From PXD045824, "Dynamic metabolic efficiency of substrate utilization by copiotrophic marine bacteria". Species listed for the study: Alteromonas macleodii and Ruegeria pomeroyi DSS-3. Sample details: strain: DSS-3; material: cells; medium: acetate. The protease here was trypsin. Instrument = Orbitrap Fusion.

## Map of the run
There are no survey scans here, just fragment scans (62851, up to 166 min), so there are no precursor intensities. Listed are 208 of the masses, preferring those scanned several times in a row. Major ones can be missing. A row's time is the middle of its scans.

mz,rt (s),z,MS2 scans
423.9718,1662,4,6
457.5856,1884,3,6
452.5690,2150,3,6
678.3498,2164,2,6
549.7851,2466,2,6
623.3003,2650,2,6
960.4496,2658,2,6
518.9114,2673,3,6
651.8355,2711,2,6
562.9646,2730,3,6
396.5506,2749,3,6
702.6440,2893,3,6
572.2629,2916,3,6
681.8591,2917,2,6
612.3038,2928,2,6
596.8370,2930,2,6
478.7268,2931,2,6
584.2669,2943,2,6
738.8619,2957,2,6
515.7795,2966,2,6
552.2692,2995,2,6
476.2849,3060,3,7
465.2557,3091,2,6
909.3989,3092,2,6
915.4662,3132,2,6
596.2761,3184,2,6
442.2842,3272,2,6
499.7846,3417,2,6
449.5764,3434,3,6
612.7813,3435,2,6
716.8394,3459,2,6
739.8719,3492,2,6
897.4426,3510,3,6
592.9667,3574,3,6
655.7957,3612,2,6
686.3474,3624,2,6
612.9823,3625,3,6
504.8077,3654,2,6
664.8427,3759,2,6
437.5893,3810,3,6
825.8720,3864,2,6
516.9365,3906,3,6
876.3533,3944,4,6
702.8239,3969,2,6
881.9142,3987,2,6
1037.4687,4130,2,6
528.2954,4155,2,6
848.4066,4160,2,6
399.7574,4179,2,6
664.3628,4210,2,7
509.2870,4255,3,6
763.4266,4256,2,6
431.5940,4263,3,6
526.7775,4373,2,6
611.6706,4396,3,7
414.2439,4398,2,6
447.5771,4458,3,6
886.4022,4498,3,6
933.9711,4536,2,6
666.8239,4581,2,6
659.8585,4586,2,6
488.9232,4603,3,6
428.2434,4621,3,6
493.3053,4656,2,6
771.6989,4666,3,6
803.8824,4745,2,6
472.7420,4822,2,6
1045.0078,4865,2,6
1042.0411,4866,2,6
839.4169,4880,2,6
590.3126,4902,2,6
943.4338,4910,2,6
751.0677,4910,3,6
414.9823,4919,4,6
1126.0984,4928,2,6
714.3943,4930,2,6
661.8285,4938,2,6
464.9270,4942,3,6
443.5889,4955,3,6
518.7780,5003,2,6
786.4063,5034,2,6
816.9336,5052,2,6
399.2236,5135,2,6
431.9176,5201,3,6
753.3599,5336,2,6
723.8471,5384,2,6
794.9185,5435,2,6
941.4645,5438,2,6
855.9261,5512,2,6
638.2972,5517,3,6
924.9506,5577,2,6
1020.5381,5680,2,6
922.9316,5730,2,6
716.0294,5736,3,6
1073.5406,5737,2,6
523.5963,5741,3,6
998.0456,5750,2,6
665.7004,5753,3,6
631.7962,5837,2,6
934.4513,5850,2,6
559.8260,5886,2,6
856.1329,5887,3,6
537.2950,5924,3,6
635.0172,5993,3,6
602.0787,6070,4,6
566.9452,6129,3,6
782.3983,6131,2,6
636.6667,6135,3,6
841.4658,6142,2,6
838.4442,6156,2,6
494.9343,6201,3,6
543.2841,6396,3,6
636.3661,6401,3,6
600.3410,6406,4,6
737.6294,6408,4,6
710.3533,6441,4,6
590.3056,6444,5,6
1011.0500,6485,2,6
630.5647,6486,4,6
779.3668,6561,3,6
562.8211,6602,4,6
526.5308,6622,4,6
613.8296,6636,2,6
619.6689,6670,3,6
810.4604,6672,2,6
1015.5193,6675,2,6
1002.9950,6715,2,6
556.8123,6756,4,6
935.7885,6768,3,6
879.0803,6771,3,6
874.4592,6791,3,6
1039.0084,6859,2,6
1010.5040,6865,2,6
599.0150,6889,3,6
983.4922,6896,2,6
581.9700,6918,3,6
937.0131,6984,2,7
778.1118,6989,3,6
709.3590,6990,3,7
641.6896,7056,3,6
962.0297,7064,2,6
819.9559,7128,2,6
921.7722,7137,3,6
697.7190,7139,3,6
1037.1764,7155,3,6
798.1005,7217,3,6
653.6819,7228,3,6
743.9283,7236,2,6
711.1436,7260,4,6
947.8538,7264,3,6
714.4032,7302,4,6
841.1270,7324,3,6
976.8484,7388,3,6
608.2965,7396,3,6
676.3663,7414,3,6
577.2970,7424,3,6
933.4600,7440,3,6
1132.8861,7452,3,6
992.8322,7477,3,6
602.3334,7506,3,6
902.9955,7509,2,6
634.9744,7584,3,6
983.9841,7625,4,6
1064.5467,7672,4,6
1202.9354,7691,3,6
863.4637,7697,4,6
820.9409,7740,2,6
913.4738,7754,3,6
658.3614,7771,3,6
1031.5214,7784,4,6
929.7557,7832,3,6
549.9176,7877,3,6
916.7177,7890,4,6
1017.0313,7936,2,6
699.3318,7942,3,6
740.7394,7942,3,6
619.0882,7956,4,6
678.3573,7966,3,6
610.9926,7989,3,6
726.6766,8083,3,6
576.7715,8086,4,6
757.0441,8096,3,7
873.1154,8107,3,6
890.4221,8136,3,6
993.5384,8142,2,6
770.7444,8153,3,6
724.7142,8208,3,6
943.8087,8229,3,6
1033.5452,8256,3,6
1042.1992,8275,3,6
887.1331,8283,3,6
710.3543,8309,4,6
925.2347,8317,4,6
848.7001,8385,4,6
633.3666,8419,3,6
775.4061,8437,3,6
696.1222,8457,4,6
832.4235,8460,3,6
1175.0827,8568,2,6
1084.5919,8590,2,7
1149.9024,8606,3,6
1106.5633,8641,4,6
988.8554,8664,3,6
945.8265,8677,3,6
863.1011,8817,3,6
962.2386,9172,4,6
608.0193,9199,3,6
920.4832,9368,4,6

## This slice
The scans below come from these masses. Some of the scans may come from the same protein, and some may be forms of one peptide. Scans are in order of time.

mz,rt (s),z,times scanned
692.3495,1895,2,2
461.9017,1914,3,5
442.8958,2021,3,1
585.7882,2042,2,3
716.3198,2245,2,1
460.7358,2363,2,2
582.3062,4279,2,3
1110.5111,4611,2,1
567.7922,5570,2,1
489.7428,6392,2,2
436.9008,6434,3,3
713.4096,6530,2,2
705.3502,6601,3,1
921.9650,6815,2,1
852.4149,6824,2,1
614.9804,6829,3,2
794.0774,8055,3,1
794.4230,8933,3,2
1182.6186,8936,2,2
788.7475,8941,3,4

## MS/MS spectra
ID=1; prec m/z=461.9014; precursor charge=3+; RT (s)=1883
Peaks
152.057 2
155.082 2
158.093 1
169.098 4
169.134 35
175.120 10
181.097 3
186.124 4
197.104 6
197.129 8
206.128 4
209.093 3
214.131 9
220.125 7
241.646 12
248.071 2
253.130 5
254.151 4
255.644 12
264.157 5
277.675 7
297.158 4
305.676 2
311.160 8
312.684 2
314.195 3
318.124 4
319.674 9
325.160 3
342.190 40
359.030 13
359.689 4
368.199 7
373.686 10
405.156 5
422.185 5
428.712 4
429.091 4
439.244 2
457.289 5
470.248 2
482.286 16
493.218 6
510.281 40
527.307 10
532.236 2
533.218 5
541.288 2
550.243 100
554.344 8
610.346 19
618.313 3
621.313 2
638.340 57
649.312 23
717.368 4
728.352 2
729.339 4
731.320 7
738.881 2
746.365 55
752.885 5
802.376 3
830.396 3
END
Peak labels: y5 (550.243); b6 (638.340); y7 (746.365); b5 (510.281); b3 (342.190); int PV-CO (169.134); y6 (649.312); a6 (610.346); a5 (482.286); b5^2 (255.644); y7^2 (373.686); y1 (175.120); b6^2 (319.674); b2 (214.131); b6-NH3^2 (311.160); int PV (197.129); b7^2 (368.199); b4^2 (220.125); y4 (493.218); b2-NH3 (197.104); y3 (422.185); y5-NH3 (533.218); y3-NH3 (405.156); y7-NH3 (729.339); int QPA (297.158); y2-NH3 (318.124); b7-NH3^2 (359.689); int PVG (254.151); y8-H2O^2 (428.712); int PA (169.098); a3 (314.195); y6^2 (325.160); int SC[+57.0215] (248.071); y7-H2O (728.352); b4 (439.244); y5-H2O (532.236); b6-NH3 (621.313); y1-NH3 (158.093)
Best hit: GRQPAQPVGASC[+57.0215]R
Chance of being right: 0.99
From: Transcriptional regulator, putative (SPO1022, Q5LUN1)

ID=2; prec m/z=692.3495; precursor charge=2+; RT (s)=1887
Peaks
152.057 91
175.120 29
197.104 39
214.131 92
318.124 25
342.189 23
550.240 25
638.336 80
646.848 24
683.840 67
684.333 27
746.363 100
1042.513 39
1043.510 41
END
The same neutral mass as scan 1, at another charge and at about the same time. Recurring here: that scan's b2, b3, b6, y1, y5 and y7.
Peak labels: y7 (746.363); b2 (214.131); b6 (638.336); precursor-NH3^2 (683.840); y10+i (1043.510); b2-NH3 (197.104); y10 (1042.513); y1 (175.120); y5 (550.240); y2-NH3 (318.124); b3 (342.189)
Best hit: GRQPAQPVGASC[+57.0215]R
Chance of being right: 0.90
From: Transcriptional regulator, putative (SPO1022, Q5LUN1)

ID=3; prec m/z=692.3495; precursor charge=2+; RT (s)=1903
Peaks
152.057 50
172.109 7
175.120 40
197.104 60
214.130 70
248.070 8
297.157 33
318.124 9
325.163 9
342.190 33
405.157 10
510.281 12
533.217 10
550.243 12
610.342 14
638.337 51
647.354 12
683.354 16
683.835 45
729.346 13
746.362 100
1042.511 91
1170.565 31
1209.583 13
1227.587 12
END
The same precursor as scan 2 and at about the same time. Shared peaks include scan 2's b2, b3, b6, y1, y5, y7 and y10.
Peak labels: y7 (746.362); y10 (1042.511); b2 (214.130); b2-NH3 (197.104); b6 (638.337); precursor-NH3^2 (683.835); y1 (175.120); int QPA (297.157); b3 (342.190); y11 (1170.565); precursor-H2O^2 (683.354); a6 (610.342); b12 (1209.583); b5 (510.281); y5 (550.243); y3-NH3 (405.157); y5-NH3 (533.217); y2-NH3 (318.124); y6^2 (325.163); int SC[+57.0215] (248.070)
Best hit: GRQPAQPVGASC[+57.0215]R
Chance of being right: 0.99
From: Transcriptional regulator, putative (SPO1022, Q5LUN1)

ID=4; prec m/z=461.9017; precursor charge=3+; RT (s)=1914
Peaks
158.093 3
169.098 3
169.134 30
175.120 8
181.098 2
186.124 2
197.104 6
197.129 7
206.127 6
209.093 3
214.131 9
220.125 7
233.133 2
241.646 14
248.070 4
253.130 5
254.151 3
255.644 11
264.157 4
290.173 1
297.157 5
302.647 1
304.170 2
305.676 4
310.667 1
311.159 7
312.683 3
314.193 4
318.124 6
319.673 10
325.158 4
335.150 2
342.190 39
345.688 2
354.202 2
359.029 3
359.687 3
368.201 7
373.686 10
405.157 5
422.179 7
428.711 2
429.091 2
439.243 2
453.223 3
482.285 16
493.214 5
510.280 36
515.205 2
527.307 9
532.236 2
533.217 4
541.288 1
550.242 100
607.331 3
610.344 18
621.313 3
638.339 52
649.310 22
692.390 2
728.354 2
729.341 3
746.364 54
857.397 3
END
Same precursor as scan 1. Shared peaks include that scan's b7^2, y1, y3, y5, y6, y6^2, y7 and y7^2.
Peak labels: y5 (550.242); y7 (746.364); b6 (638.339); b3 (342.190); b5 (510.280); int PV-CO (169.134); y6 (649.310); a6 (610.344); a5 (482.285); b5^2 (255.644); y7^2 (373.686); b6^2 (319.673); b2 (214.131); y1 (175.120); int PV (197.129); b7^2 (368.201); y3 (422.179); b6-NH3^2 (311.159); b4^2 (220.125); y2-NH3 (318.124); b2-NH3 (197.104); y3-NH3 (405.157); int QPA (297.157); a3 (314.193); y6^2 (325.158); y5-NH3 (533.217); int SC[+57.0215] (248.070); y7-NH3 (729.341); b7-NH3^2 (359.687); int PVG (254.151); y1-NH3 (158.093); y8-NH3 (857.397); b6-NH3 (621.313); int PA (169.098); y7-H2O (728.354); y5-H2O (532.236); y8-H2O^2 (428.711); y2 (335.150); b4 (439.243); b6-H2O^2 (310.667)
Best hit: GRQPAQPVGASC[+57.0215]R
Chance of being right: 0.99
From: Transcriptional regulator, putative (SPO1022, Q5LUN1)

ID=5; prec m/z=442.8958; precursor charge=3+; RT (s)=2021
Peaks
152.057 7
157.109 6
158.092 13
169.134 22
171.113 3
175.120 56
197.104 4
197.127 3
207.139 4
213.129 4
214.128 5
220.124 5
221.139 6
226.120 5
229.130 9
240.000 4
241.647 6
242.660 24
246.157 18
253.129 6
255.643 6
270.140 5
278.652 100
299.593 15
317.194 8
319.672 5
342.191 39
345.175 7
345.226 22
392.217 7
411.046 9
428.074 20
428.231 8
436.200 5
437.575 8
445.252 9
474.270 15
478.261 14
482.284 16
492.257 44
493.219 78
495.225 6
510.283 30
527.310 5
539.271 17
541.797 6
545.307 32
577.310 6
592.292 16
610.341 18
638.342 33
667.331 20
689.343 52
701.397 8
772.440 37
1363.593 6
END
Relative to scan 1, the neutral mass is about 57.02 Da lighter. Shared peaks include scan 1's b2, b3, b4^2, b5, b5^2, b6, b6^2 and y1. Shifted by that mass, divided by the ion's charge: that scan's y4 to 436.200, y5 to 493.219, y6 to 592.292, y7 to 689.343, y7^2 to 345.175.
Peak labels: y5 (493.219); y1 (175.120); y7 (689.343); b3 (342.191); b6 (638.342); b5 (510.283); a6 (610.341); a5 (482.284); y6 (592.292); y1-NH3 (158.092); y7^2 (345.175); y1-H2O (157.109); b5^2 (255.643); b6^2 (319.672); b4^2 (220.124); y4 (436.200); b2 (214.128); b2-NH3 (197.104)
Best hit: GRQPAQPVGASCR
Chance of being right: 0.99
From: Transcriptional regulator, putative (SPO1022, Q5LUN1)

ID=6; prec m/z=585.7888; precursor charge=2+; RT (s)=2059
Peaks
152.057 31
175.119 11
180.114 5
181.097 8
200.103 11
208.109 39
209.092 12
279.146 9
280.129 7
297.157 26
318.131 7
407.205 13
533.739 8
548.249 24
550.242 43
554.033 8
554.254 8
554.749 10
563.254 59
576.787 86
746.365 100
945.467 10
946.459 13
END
Compared with scan 1, this peptide measures about 213.12 Da lighter. Recurring here: that scan's y1, y5 and y7. Shifted by that mass: scan 1's b5 to 297.157 (b3 here).
Peak labels: y7 (746.365); precursor-H2O^2 (576.787); y5 (550.242); b2-H2O (208.109); b3 (297.157); b4-H2O (407.205); b2-NH3 (209.092); y1 (175.119); int AQ (200.103); y9 (945.467); b3-H2O (279.146); b3-NH3 (280.129)
Best hit: QPAQPVGASC[+57.0215]R
Chance of being right: 0.99
From: Transcriptional regulator, putative (SPO1022, Q5LUN1)

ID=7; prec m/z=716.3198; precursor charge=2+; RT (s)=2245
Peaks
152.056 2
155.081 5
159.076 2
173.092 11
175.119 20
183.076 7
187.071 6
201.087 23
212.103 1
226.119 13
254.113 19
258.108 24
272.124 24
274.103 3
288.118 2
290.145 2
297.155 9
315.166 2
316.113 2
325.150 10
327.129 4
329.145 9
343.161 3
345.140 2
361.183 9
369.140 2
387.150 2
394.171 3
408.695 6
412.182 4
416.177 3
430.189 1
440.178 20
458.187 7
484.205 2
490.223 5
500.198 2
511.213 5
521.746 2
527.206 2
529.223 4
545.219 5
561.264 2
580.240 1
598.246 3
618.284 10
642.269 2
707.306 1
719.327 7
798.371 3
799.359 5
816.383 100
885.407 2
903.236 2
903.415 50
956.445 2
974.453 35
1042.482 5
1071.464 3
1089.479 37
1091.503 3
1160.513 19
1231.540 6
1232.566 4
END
Peak labels: y8 (816.383); y9 (903.415); y11 (1089.479); y10 (974.453); b3 (272.124); int AAD (258.108); b2 (201.087); y1 (175.119); b5-H2O (440.178); b3-H2O (254.113); y12 (1160.513); a2 (173.092); b4-H2O (325.150); y6 (618.284); y3 (361.183); int AAAD (329.145); b5 (458.187); y7 (719.327); b2-H2O (183.076); y8^2 (408.695); int AD (187.071); y13 (1231.540); b6-H2O (511.213); y4 (490.223); y8-NH3 (799.359); b6 (529.223); b7-H2O (598.246); y8-H2O (798.371); int DAS (274.103); b12 (1071.464); b4 (343.161); int AS (159.076); int AEAD (387.150); int ADAS (345.140); y2 (290.145); y9-H2O (885.407); y10-H2O (956.445); int EAD (316.113); y5 (561.264); a4 (315.166); a5 (430.189); precursor-H2O^2 (707.306)
Best hit: EAAADASPTGAEADR
Chance of being right: 0.99
From: Transcriptional regulator, putative (SPO1022, Q5LUN1)

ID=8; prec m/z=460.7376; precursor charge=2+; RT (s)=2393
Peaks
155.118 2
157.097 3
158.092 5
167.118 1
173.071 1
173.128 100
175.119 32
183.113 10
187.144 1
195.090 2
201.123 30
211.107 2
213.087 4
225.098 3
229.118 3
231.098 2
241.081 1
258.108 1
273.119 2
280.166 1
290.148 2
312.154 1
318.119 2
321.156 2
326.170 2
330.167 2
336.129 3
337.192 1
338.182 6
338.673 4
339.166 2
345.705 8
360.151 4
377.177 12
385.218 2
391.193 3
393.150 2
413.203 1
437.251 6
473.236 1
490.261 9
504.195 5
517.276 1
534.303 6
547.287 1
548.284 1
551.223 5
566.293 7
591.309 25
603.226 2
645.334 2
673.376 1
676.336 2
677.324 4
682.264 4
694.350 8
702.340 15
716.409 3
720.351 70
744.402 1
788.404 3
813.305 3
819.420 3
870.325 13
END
Peak labels: a2 (173.128); y6 (720.351); y1 (175.119); b2 (201.123); y5 (591.309); y6-H2O (702.340); y3 (377.177); b2-H2O (183.113); y4 (490.261); y1-NH3 (158.092); y3-NH3 (360.151); int ET-H2O (213.087); y7 (819.420); y2 (290.148); y2-NH3 (273.119); int ET (231.098); b3 (330.167); b3-H2O (312.154); y4-NH3 (473.236); b4-H2O (413.203)
Best hit: TVETLSDR
Chance of being right: 0.99
From: Transcriptional regulator, putative (SPO1022, Q5LUN1)
Apparently also in the isolation window: LDRPYVR [z=2] - b2 (229.118); b3 (385.218); y3 (437.251); y4 (534.303); b5 (645.334); b6 (744.402)

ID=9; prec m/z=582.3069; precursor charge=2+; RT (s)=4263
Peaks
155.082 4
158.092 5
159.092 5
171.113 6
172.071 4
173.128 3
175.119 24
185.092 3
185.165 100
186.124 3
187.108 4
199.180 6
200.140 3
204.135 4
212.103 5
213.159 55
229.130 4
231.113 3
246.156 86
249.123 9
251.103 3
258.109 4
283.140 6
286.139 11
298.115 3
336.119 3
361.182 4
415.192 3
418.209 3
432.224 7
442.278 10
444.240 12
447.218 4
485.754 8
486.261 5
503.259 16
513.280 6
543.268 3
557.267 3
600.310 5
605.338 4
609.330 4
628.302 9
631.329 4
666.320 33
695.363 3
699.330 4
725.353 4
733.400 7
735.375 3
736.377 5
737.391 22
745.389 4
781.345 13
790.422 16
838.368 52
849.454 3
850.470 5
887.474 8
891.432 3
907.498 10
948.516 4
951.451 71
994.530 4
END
Peak labels: a2 (185.165); y2 (246.156); y9 (951.451); b2 (213.159); y8 (838.368); y6 (666.320); y1 (175.119); y5 (503.259); y7 (781.345); int LGD (286.139); y4 (432.224); int LG (171.113); y1-NH3 (158.092); int AAD (258.109); y3 (361.182); y2-NH3 (229.130); y4-NH3 (415.192); int GDY (336.119)
Best hit: VILGDYAADAR
Chance of being right: 0.99
From: Transcriptional regulator, putative (SPO1022, Q5LUN1)
Apparently also in the isolation window: NGSGIAGSFTVR [z=2] - b2 (172.071); b7 (557.267); y7 (737.391); y9 (907.498); y10 (994.530)

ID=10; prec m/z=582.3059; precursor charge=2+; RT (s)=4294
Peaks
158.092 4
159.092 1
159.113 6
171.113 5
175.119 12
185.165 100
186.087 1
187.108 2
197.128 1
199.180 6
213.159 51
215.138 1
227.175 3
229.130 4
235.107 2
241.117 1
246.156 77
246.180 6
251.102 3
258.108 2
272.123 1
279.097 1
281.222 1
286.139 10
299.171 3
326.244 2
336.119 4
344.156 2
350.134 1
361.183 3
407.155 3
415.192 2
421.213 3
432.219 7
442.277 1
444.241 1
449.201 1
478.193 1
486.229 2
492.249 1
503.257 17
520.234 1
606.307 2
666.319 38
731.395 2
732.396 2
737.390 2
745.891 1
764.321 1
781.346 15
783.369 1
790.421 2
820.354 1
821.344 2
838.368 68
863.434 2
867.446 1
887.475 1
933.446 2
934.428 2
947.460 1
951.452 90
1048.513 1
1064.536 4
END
Same precursor as scan 9. The peaks in common include scan 9's y2, y3, y4, y5, y6, y7, y8 and y9.
Peak labels: a2 (185.165); y9 (951.452); y2 (246.156); y8 (838.368); b2 (213.159); y6 (666.319); y5 (503.257); y7 (781.346); y1 (175.119); int LGD (286.139); y4 (432.219); int IL-CO (199.180); int LG (171.113); y2-NH3 (229.130); int GDY (336.119); y1-NH3 (158.092); y10 (1064.536); int GDYA (407.155); y3 (361.183); int DY-CO (251.102); int IL (227.175); int YA (235.107); b7 (732.396); y3-NH3 (344.156); y4-NH3 (415.192); y9-NH3 (934.428); y5-NH3 (486.229); y8-NH3 (821.344); y9-H2O (933.446); int AAD (258.108); b3 (326.244); int DY (279.097); y8-H2O (820.354); y7-NH3 (764.321); int DYA (350.134); int LGDY (449.201)
Best hit: VILGDYAADAR
Chance of being right: 0.99
From: Transcriptional regulator, putative (SPO1022, Q5LUN1)

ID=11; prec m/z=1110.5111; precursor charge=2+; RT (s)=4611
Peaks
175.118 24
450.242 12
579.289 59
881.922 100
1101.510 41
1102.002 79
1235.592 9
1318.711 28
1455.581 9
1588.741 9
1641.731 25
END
Peak labels: y17^2 (881.922); precursor-NH3^2 (1102.002); y5 (579.289); precursor-H2O^2 (1101.510); b17 (1641.731); y1 (175.118); y4 (450.242)
Best hit: EAAADASPTGAEADRIDEFAGR
Chance of being right: 0.60
From: Transcriptional regulator, putative (SPO1022, Q5LUN1), if the peptide is right

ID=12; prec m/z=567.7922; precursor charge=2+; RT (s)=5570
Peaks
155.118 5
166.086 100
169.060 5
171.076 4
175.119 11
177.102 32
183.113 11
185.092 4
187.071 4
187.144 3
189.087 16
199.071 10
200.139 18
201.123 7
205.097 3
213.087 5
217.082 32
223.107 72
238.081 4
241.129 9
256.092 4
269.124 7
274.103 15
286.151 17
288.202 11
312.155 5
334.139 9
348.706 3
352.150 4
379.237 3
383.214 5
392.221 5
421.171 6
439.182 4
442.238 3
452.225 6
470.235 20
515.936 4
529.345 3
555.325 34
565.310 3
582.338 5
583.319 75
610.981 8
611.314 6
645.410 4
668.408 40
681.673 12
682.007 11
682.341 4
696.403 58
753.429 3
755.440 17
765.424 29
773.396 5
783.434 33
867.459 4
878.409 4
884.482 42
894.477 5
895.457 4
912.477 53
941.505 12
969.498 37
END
Peak labels: y1 (166.086); b5 (583.319); y2 (223.107); b6 (696.403); b8 (912.477); a8 (884.482); a6 (668.408); b9 (969.498); a5 (555.325); b7 (783.434); int SE (217.082); b7-H2O (765.424); b4 (470.235); a7 (755.440); b2 (286.151); int SE-CO (189.087); int SEG (274.103); a9 (941.505); int SI-H2O (183.113); int SE-H2O (199.071); y3-H2O (334.139); b2-NH3 (269.124); int SI (201.123); b4-H2O (452.225); y4-H2O (421.171); int EG-H2O (169.060); b7^2 (392.221); b7-H2O^2 (383.214); int EG (187.071); int SEG-H2O (256.092); int PS (185.092); y4 (439.182); y3 (352.150); b8-NH3 (895.457); b6^2 (348.706); b5-H2O (565.310); y2-H2O (205.097); a4 (442.238)
Best hit: REPSILSEGF
Chance of being right: 0.99
From: Transcriptional regulator, putative (SPO1022, Q5LUN1)

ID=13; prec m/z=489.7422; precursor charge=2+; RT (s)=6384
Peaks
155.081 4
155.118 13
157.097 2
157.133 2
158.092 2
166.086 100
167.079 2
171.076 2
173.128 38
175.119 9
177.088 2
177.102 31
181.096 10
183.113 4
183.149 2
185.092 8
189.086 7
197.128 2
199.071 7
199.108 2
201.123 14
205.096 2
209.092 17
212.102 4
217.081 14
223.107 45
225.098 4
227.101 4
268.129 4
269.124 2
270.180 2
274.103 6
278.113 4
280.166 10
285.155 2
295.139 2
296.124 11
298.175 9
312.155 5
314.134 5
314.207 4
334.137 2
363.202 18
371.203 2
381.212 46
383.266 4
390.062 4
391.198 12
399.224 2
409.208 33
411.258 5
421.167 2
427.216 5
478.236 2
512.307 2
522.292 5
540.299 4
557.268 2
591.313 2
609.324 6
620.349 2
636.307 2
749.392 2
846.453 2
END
Compared with scan 12, the neutral mass is about 156.10 Da lighter. Shared peaks include that scan's y1 and y2. Shifted by that mass: scan 12's b4 to 314.134 (b3 here), b5 to 427.216 (b4 here), b6 to 540.299 (b5 here).
Peak labels: y1 (166.086); y2 (223.107); int SI-CO (173.128); b4-H2O (409.208); b2-H2O (209.092); int SI (201.123); int SE (217.081); b3-H2O (296.124); int PSI-H2O (280.166); int PSI (298.175); int PS (185.092); int SE-CO (189.086); int SE-H2O (199.071); int SEG (274.103); b6-H2O (609.324); b3 (314.134); int PSIL (411.258); b4 (427.216); b5-H2O (522.292); b5 (540.299); int SI-H2O (183.113); int SIL (314.207); b2 (227.101); a4 (399.224); a2 (199.108); y3-H2O (334.137); a5 (512.307); y2-H2O (205.096); y4-H2O (421.167); int PS-CO (157.097)
Best hit: EPSILSEGF
Chance of being right: 0.99
From: Transcriptional regulator, putative (SPO1022, Q5LUN1)

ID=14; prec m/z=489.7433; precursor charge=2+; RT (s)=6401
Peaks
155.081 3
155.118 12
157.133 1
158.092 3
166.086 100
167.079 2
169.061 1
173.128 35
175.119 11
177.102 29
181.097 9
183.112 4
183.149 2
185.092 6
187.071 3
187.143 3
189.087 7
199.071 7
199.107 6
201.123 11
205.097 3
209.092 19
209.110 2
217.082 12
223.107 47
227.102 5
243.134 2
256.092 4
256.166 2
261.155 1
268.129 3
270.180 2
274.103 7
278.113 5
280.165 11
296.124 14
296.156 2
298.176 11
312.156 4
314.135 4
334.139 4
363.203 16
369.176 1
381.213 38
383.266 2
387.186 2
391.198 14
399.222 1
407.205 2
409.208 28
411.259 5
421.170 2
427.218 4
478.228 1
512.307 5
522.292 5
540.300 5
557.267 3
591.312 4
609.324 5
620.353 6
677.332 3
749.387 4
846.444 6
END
Same precursor as scan 13 and at about the same time. Recurring here: that scan's b2, b3, b4, b5, y1 and y2.
Peak labels: y1 (166.086); y2 (223.107); int SI-CO (173.128); b4-H2O (409.208); b2-H2O (209.092); b3-H2O (296.124); int SE (217.082); int SI (201.123); int PSI (298.176); int PSI-H2O (280.165); int SE-H2O (199.071); int SE-CO (189.087); int SEG (274.103); int PS (185.092); a2 (199.107); b5-H2O (522.292); b2 (227.102); b5 (540.300); b6-H2O (609.324); int PSIL (411.259); a5 (512.307); b4 (427.218); y3-H2O (334.139); int SEG-H2O (256.092); int SI-H2O (183.112); b3 (314.135); int EG (187.071); y2-H2O (205.097); int LSEG (387.186); y4-H2O (421.170); int EG-H2O (169.061); a4 (399.222)
Best hit: EPSILSEGF
Chance of being right: 0.99
From: Transcriptional regulator, putative (SPO1022, Q5LUN1)

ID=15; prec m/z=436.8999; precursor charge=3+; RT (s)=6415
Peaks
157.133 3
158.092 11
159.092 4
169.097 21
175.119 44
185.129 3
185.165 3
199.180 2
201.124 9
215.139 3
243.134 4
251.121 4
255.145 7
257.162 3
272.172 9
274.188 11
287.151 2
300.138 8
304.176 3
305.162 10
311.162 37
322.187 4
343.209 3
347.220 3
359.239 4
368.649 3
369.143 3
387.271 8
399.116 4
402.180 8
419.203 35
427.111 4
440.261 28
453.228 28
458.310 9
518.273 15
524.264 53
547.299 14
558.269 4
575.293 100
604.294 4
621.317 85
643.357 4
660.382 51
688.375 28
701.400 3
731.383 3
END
Peak labels: b5 (575.293); y5 (621.317); y4 (524.264); a6 (660.382); y1 (175.119); y5^2 (311.162); b3 (419.203); y3 (453.228); b6 (688.375); int PA (169.097); b4 (518.273); a5 (547.299); y1-NH3 (158.092); y2-NH3 (305.162); int PAM (300.138); b3-NH3 (402.180); y5-NH3 (604.294); b5-NH3 (558.269); y2 (322.187); b2 (304.176); b2-NH3 (287.151)
Best hit: RFDVGLPAMFR
Chance of being right: 0.99
From: Transcriptional regulator, putative (SPO1022, Q5LUN1)

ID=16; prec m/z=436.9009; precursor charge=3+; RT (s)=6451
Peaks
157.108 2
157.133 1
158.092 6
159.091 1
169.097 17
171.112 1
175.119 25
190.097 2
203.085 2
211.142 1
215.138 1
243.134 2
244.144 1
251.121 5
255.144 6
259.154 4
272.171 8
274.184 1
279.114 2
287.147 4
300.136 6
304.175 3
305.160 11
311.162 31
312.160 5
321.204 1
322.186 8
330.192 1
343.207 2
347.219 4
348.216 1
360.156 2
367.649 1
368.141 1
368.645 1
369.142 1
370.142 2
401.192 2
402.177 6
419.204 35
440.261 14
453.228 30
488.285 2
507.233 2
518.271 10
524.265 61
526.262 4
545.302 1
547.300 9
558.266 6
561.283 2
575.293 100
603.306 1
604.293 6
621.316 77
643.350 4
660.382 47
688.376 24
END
The same precursor as scan 15. The peaks in common include that scan's b5, b6, y1, y2, y3, y4, y5 and y5^2.
Peak labels: b5 (575.293); y5 (621.316); y4 (524.265); a6 (660.382); b3 (419.204); y5^2 (311.162); y3 (453.228); y1 (175.119); b6 (688.376); int PA (169.097); y2-NH3 (305.160); b4 (518.271); a5 (547.300); y2 (322.186); y1-NH3 (158.092); b3-NH3 (402.177); y5-NH3 (604.293); int PAM (300.136); b5-NH3 (558.266); int MF-CO (251.121); b2-NH3 (287.147); b2 (304.175); y1-H2O (157.108); int MF (279.114); b3-H2O (401.192); y4-NH3 (507.233); int AM (203.085); int GL (171.112); int LP (211.142)
Best hit: RFDVGLPAMFR
Chance of being right: 0.99
From: Transcriptional regulator, putative (SPO1022, Q5LUN1)

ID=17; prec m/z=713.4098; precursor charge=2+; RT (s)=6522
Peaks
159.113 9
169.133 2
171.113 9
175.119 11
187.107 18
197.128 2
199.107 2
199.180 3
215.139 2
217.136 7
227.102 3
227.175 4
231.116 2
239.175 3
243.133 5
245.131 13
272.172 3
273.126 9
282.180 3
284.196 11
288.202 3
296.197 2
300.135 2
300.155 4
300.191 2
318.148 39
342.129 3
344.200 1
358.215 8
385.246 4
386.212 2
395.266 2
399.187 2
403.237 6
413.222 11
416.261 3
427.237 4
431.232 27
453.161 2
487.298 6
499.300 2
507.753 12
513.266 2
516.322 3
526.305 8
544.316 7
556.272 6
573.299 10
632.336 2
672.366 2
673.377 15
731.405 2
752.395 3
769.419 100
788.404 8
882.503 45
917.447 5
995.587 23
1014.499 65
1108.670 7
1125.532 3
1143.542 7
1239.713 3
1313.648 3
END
Peak labels: y7 (769.419); y8 (882.503); b3 (318.148); b4 (431.232); y9 (995.587); b2 (187.107); int ML (245.131); b4-H2O (413.222); y1 (175.119); y5 (573.299); a2 (159.113); int MLI (358.215); b5-H2O (526.305); b5 (544.316); int ML-CO (217.136); y10 (1108.670); y5-NH3 (556.272); a4 (403.237); int LI (227.175); a5 (516.322); y11 (1239.713); y7-NH3 (752.395); int LI-CO (199.180); int PV (197.128); b3-H2O (300.135); int PV-CO (169.133); y6 (672.366); int VM (231.116); int PATE (399.187); int VML (344.200)
Best hit: SVMLILPVPATER
Chance of being right: 0.98
From: Transcriptional regulator, putative (SPO1022, Q5LUN1)
Apparently also in the isolation window: LGLEPEDWAQLR [z=2] - b2 (171.113); b3 (284.196); y2 (288.202); y3 (416.261); y4 (487.298); y5 (673.377); y6 (788.404); y7 (917.447); y8 (1014.499); y9 (1143.542); y11 (1313.648)

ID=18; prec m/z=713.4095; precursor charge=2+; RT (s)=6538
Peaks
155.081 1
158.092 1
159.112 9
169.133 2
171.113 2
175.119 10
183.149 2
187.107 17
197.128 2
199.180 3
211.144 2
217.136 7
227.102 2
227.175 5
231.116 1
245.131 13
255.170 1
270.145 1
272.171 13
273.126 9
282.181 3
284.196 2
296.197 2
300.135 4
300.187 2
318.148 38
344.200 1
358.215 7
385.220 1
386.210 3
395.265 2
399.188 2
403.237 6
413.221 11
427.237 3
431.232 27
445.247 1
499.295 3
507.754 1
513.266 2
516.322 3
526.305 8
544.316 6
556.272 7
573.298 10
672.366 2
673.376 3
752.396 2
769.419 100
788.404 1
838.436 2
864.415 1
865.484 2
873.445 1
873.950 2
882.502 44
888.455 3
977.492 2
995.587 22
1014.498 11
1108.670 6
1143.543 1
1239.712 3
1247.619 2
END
Same precursor as scan 17 and at about the same time. Shared peaks include that scan's y1, y5, y6, y7, y8, y9, y10 and y11.
Peak labels: y7 (769.419); y8 (882.502); b3 (318.148); b4 (431.232); y9 (995.587); b2 (187.107); int ML (245.131); b4-H2O (413.221); y1 (175.119); y5 (573.298); a2 (159.112); b5-H2O (526.305); int ML-CO (217.136); int MLI (358.215); y5-NH3 (556.272); y10 (1108.670); b5 (544.316); a4 (403.237); int LI (227.175); b3-H2O (300.135); a5 (516.322); int LI-CO (199.180); y11 (1239.712); y7-NH3 (752.396); y6 (672.366); int LP-CO (183.149); int PV (197.128); int PV-CO (169.133); int LP (211.144); int PATE (399.188); y8-NH3 (865.484); int VML (344.200); int VM (231.116); int PAT (270.145); y1-NH3 (158.092)
Best hit: SVMLILPVPATER
Chance of being right: 0.98
From: Transcriptional regulator, putative (SPO1022, Q5LUN1)
Apparently also in the isolation window: LGLEPEDWAQLR [z=2] - b2 (171.113); b3 (284.196); y5 (673.376); y6 (788.404); y8 (1014.498); y9 (1143.543)

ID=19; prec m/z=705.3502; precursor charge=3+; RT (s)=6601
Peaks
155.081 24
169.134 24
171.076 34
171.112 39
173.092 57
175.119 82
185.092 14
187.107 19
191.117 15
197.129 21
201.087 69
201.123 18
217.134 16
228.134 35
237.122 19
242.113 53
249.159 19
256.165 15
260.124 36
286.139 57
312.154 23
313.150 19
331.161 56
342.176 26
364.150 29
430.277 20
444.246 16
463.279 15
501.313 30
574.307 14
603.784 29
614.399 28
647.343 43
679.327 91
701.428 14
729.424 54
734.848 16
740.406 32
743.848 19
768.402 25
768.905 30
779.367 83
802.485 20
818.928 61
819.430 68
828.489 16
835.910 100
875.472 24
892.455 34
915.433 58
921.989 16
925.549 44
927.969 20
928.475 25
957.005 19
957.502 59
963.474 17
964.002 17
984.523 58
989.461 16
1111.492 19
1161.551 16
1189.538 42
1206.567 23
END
Peak labels: y14^2 (835.910); y11^2 (679.327); y13^2 (779.367); y1 (175.119); b4 (331.161); b3-H2O (242.113); b3 (260.124); b2-H2O (171.076); y15^2 (892.455); y16^2+i (928.475); y16^2 (927.969); y12^2 (743.848); b4-H2O (313.150); y12-H2O^2 (734.848); b5 (444.246); int AAI (256.165)
Best hit: STAAILAEPGELEAEWRDR
Chance of being right: 0.90
From: Transcriptional regulator, putative (SPO1022, Q5LUN1)
Apparently also in the isolation window: AEAGLGREEFEPVDLAALAR [z=3] - b2 (201.087); y4 (430.277); y5 (501.313); y6 (614.399); y7 (729.424); y8 (828.489); y9 (925.549)

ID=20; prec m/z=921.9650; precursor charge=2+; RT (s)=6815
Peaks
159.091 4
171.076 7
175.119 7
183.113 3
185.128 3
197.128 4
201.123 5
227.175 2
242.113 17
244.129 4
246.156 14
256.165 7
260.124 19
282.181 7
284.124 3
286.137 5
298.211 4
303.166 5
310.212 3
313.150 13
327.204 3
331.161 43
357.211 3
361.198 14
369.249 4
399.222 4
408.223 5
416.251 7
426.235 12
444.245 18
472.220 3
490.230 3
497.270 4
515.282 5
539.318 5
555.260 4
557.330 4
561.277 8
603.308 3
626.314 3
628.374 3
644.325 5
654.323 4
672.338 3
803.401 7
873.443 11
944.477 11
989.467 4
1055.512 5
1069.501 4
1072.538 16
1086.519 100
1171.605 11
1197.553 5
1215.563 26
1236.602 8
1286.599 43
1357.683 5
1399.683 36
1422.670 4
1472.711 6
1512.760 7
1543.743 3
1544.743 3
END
Relative to scan 19, the neutral mass is about 271.11 Da lighter. The peaks in common include scan 19's b3, b4, b5 and y1.
Peak labels: y9 (1086.519); y11 (1286.599); b4 (331.161); y12 (1399.683); y10 (1215.563); b3 (260.124); b5 (444.245); b3-H2O (242.113); y2 (361.198); b4-H2O (313.150); b5-H2O (426.235); y4 (561.277); y13 (1512.760); int AAI (256.165); y1 (175.119); y6 (803.401); a5 (416.251); b2-H2O (171.076); y10-H2O (1197.553); a4 (303.166); b6-H2O (539.318); int AAIL (369.249); imm(W) (159.091); y8 (989.467); b6 (557.330); int TAA (244.129); y9-NH3 (1069.501); int AIL (298.211); int AI (185.128); int EPG (284.124); int TAAI (357.211); int IL (227.175)
Best hit: STAAILAEPGELEAEWR
Chance of being right: 0.99
From: Transcriptional regulator, putative (SPO1022, Q5LUN1)

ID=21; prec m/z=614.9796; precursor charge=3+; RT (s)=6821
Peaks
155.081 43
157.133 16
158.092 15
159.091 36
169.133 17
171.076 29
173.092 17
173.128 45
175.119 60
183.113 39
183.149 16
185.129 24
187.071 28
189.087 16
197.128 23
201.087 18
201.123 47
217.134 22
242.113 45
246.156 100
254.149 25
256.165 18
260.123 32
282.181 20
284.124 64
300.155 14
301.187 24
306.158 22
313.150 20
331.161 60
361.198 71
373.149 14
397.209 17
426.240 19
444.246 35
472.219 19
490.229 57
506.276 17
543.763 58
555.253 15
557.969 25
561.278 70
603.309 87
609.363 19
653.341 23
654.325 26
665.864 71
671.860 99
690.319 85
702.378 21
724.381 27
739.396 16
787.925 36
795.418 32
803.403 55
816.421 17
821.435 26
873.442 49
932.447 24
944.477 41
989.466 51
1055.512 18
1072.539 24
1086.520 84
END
The same neutral mass as scan 20, in a different charge state and at about the same time. Recurring here: scan 20's b4, b5, y1, y2, y4, y6, y8 and y9.
Peak labels: y5 (690.319); y9 (1086.520); y2 (361.198); y4 (561.278); int EPG (284.124); y1 (175.119); b4 (331.161); y9^2 (543.763); y6 (803.403); y8 (989.466); b3-H2O (242.113); imm(W) (159.091); b5 (444.246); b3 (260.123); b2-H2O (171.076); y7 (932.447); b4-H2O (313.150); int AAI (256.165); int PGEL (397.209); b8-H2O (739.396); b2 (189.087); y1-NH3 (158.092); int GEL (300.155)
Best hit: STAAILAEPGELEAEWR
Chance of being right: 0.99
From: Transcriptional regulator, putative (SPO1022, Q5LUN1)
Apparently also in the isolation window: VTVADWVQAGNVIEDAR [z=3] - b2 (201.123); y2 (246.156); y5 (603.309); y6 (702.378); y7 (816.421); y8 (873.442); y9 (944.477); y10 (1072.539)

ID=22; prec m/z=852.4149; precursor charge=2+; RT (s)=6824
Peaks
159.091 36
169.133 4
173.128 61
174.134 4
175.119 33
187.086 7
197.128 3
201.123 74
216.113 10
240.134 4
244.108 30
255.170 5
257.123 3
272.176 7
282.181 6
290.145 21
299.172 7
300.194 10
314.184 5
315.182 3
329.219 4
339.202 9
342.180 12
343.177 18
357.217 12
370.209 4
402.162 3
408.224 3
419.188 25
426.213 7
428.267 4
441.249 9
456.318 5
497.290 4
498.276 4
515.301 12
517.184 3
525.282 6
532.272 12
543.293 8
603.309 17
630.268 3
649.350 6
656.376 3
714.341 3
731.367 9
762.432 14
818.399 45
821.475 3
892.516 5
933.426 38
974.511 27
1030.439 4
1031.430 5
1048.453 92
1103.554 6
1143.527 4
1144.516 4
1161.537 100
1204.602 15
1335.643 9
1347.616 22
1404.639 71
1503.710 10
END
Peak labels: y10 (1161.537); y9 (1048.453); b2 (201.123); y12 (1404.639); a2 (173.128); y7 (818.399); y8 (933.426); imm(W) (159.091); y1 (175.119); int GW (244.108); y3 (419.188); y11 (1347.616); y2 (290.145); int VGW (343.177); y5 (603.309); b4 (357.217); y4 (532.272); b3 (300.194); int GW-CO (216.113); y13 (1503.710); y6 (731.367); b4-H2O (339.202); b5 (543.293); b5-H2O (525.282); b3-H2O (282.181); y9-NH3 (1031.430); y9-H2O (1030.439); y10-H2O (1143.527); y10-NH3 (1144.516); a2+i (174.134); a4 (329.219); y3-NH3 (402.162); y6-NH3 (714.341); b6 (656.376)
Best hit: SLVGWLDDSQAIEDR
Chance of being right: 0.99
From: Transcriptional regulator, putative (SPO1022, Q5LUN1)
Apparently also in the isolation window: LGQAMTEPDLPMVFR [z=2] - b3 (299.172); b4 (370.209); y5 (649.350); y6 (762.432); y8 (974.511); y9 (1103.554); y10 (1204.602); y11 (1335.643)

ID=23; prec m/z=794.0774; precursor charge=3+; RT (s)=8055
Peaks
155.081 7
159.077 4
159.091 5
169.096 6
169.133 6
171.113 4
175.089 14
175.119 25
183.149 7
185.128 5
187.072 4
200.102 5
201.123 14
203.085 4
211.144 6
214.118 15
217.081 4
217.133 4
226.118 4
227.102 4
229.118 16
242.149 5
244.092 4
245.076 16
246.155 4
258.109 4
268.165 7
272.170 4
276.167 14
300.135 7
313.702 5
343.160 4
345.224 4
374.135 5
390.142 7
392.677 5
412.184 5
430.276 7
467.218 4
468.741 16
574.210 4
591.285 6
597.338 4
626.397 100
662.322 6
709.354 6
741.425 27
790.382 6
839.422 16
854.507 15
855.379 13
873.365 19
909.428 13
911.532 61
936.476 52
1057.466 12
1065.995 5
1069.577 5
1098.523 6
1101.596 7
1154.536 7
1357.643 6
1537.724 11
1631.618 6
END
Peak labels: y6 (626.397); y9 (911.532); y7 (741.425); y1 (175.119); int LD (229.118); y8 (854.507); int LD-CO (201.123); a2 (175.089); b10 (1057.466); int PL-CO (183.149); int PVA (268.165); y4 (430.276); b3 (300.135); int PL (211.144); int AL (185.128); int PEM[+15.9949] (374.135); y6^2 (313.702); int ALG (242.149); int DA (187.072); int DA-CO (159.077); int LG (171.113); y2 (246.155); int PE (227.102); b2 (203.085)
Best hit: AMPLPEM[+15.9949]EAALDALGLDPVALAR
Chance of being right: 0.85
From: Transcriptional regulator, putative (SPO1022, Q5LUN1)

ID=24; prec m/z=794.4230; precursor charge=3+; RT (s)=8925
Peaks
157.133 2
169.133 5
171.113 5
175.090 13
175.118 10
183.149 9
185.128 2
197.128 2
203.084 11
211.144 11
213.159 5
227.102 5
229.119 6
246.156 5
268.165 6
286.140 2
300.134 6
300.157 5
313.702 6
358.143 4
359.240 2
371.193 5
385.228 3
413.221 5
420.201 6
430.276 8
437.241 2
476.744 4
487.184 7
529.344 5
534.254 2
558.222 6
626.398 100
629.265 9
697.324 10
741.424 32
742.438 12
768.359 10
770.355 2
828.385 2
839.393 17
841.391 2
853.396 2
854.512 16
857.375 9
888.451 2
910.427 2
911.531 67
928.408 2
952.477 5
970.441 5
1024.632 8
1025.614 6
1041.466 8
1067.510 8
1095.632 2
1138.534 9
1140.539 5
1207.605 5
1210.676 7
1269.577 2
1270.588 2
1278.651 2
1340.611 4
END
Peak labels: y6 (626.398); y9 (911.531); y7 (741.424); y8 (854.512); a2 (175.090); b2 (203.084); int PL (211.144); y1 (175.118); int PL-CO (183.149); y4 (430.276); y12 (1210.676); y6^2 (313.702); int PVA (268.165); int LD (229.119); b3 (300.134); int PV-CO (169.133); int ALD (300.157); int AALD (371.193); int PE (227.102); y2 (246.156); b4 (413.221); int LG (171.113); y5 (529.344); a4 (385.228); int AL (185.128); int AL-CO (157.133); y3 (359.240); int GLD (286.140); int PLPE (437.241); int PV (197.128)
Best hit: AMPLPEM[+15.9949]EAALDALGLDPVALAR with an M+1 precursor
Chance of being right: 0.90
From: Transcriptional regulator, putative (SPO1022, Q5LUN1)

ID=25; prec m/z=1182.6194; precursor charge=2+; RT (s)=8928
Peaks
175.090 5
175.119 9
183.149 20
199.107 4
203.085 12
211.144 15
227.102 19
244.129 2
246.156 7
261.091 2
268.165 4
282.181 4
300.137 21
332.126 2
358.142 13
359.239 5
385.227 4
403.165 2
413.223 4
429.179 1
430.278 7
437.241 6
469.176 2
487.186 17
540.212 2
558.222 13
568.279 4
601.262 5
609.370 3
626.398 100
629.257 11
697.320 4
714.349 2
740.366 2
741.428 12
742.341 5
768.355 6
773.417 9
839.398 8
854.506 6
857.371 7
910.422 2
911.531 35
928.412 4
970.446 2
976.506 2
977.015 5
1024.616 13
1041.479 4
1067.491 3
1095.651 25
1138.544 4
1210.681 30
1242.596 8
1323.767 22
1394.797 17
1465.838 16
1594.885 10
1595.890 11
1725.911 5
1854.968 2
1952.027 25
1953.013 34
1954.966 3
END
Relative to scan 23, the neutral mass is about 15.99 Da lighter. Recurring here: scan 23's b3, y1, y2, y4, y6, y7, y8 and y9. Moved by the same mass: scan 23's b10 to 1041.479.
Peak labels: y6 (626.398); y9 (911.531); y12 (1210.681); y11 (1095.651); y19 (1952.027); y13 (1323.767); b3 (300.137); int PL-CO (183.149); int PE (227.102); y14 (1394.797); int PEME (487.186); y15 (1465.838); int PL (211.144); y10 (1024.616); int PEM (358.142); int PEMEA (558.222); b2 (203.085); y7 (741.428); y16+i (1595.890); int PEMEAA (629.257); y16 (1594.885); y1 (175.119); y4 (430.278); y2 (246.156); int PLPE (437.241); y8 (854.506); y17 (1725.911); a2 (175.090); y19^2+i (977.015); y3 (359.239); int PLPEM (568.279); int PLPEME (697.320); int PVA (268.165); int PE-CO (199.107); a4 (385.227); b10 (1041.479); b4 (413.223); y6-NH3 (609.370); int EM (261.091); y19^2 (976.506); y18 (1854.968); int MEA (332.126); int MEAA (403.165); b9 (970.446)
Best hit: AMPLPEMEAALDALGLDPVALAR
Chance of being right: 0.99
From: Transcriptional regulator, putative (SPO1022, Q5LUN1)

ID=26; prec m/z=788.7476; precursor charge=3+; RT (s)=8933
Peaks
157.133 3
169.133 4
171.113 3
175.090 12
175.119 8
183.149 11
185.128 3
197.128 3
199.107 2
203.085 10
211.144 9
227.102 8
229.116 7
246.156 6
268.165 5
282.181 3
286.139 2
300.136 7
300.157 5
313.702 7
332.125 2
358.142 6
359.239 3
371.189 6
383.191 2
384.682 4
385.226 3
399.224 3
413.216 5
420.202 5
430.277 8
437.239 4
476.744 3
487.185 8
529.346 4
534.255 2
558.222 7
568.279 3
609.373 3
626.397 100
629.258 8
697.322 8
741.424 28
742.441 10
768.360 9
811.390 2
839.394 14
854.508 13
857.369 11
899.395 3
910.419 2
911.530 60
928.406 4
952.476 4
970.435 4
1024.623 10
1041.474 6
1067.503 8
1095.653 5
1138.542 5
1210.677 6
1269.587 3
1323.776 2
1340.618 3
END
Same neutral mass as scan 25, in a different charge state and at about the same time. Shared peaks include scan 25's y4, y6, y7, y8, y9, y10, y11 and y12.
Peak labels: y6 (626.397); y9 (911.530); y7 (741.424); y8 (854.508); a2 (175.090); int PL-CO (183.149); y10 (1024.623); b2 (203.085); int PL (211.144); int PEME (487.185); y4 (430.277); y1 (175.119); int PLPEME (697.322); int PEMEAA (629.258); int PE (227.102); b3 (300.136); y6^2 (313.702); int LD (229.116); int PEMEA (558.222); b10 (1041.474); y12 (1210.677); y2 (246.156); int AALD (371.189); int PEM (358.142); int PVA (268.165); y11 (1095.653); int ALD (300.157); int PV-CO (169.133); int PLPE (437.239); b9 (970.435); y5 (529.346); y3 (359.239); int LG (171.113); int AL (185.128); b13 (1340.618); int PV (197.128); int PLPEM (568.279); int LGLD (399.224); b12 (1269.587); int AL-CO (157.133); b8 (899.395); y6-NH3 (609.373); int GLD (286.139); int PE-CO (199.107); int MEA (332.125); int GLDP (383.191)
Best hit: AMPLPEMEAALDALGLDPVALAR
Chance of being right: 0.98
From: Transcriptional regulator, putative (SPO1022, Q5LUN1)

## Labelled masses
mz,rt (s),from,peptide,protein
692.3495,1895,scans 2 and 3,GRQPAQPVGASC[+57.0215]R,"Transcriptional regulator, putative (Q5LUN1)"
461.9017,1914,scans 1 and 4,GRQPAQPVGASC[+57.0215]R,"Transcriptional regulator, putative (Q5LUN1)"
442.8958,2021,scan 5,GRQPAQPVGASCR,"Transcriptional regulator, putative (Q5LUN1)"
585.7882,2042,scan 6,QPAQPVGASC[+57.0215]R,"Transcriptional regulator, putative (Q5LUN1)"
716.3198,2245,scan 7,EAAADASPTGAEADR,"Transcriptional regulator, putative (Q5LUN1)"
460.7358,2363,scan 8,TVETLSDR,"Transcriptional regulator, putative (Q5LUN1)"
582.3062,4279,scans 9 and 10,VILGDYAADAR,"Transcriptional regulator, putative (Q5LUN1)"
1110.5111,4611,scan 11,EAAADASPTGAEADRIDEFAGR (uncertain),"Transcriptional regulator, putative (Q5LUN1), if the peptide is right"
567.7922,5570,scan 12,REPSILSEGF,"Transcriptional regulator, putative (Q5LUN1)"
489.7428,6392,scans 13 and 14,EPSILSEGF,"Transcriptional regulator, putative (Q5LUN1)"
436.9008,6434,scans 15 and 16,RFDVGLPAMFR,"Transcriptional regulator, putative (Q5LUN1)"
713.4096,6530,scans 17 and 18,SVMLILPVPATER,"Transcriptional regulator, putative (Q5LUN1)"
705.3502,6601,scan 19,STAAILAEPGELEAEWRDR,"Transcriptional regulator, putative (Q5LUN1)"
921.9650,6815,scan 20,STAAILAEPGELEAEWR,"Transcriptional regulator, putative (Q5LUN1)"
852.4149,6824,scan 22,SLVGWLDDSQAIEDR,"Transcriptional regulator, putative (Q5LUN1)"
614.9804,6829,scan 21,STAAILAEPGELEAEWR,"Transcriptional regulator, putative (Q5LUN1)"
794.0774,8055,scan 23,AMPLPEM[+15.9949]EAALDALGLDPVALAR,"Transcriptional regulator, putative (Q5LUN1)"
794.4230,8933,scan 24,AMPLPEM[+15.9949]EAALDALGLDPVALAR with an M+1 precursor,"Transcriptional regulator, putative (Q5LUN1)"
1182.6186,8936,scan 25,AMPLPEMEAALDALGLDPVALAR,"Transcriptional regulator, putative (Q5LUN1)"
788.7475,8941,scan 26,AMPLPEMEAALDALGLDPVALAR,"Transcriptional regulator, putative (Q5LUN1)"

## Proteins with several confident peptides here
- Scans 1, 2, 3, 4, 5, 6, 7, 8, 9, 10, 12, 13, 14, 15, 16, 17, 18, 19, 20, 21, 22, 23, 24, 25 and 26: 13 peptides of Transcriptional regulator, putative (SPO1022, Q5LUN1). These scans cover residues 79-93, 121-128, 151-169, 187-201, 248-292, 387-412 and 423-432 of its 432 residues. Scan 11 may belong here too.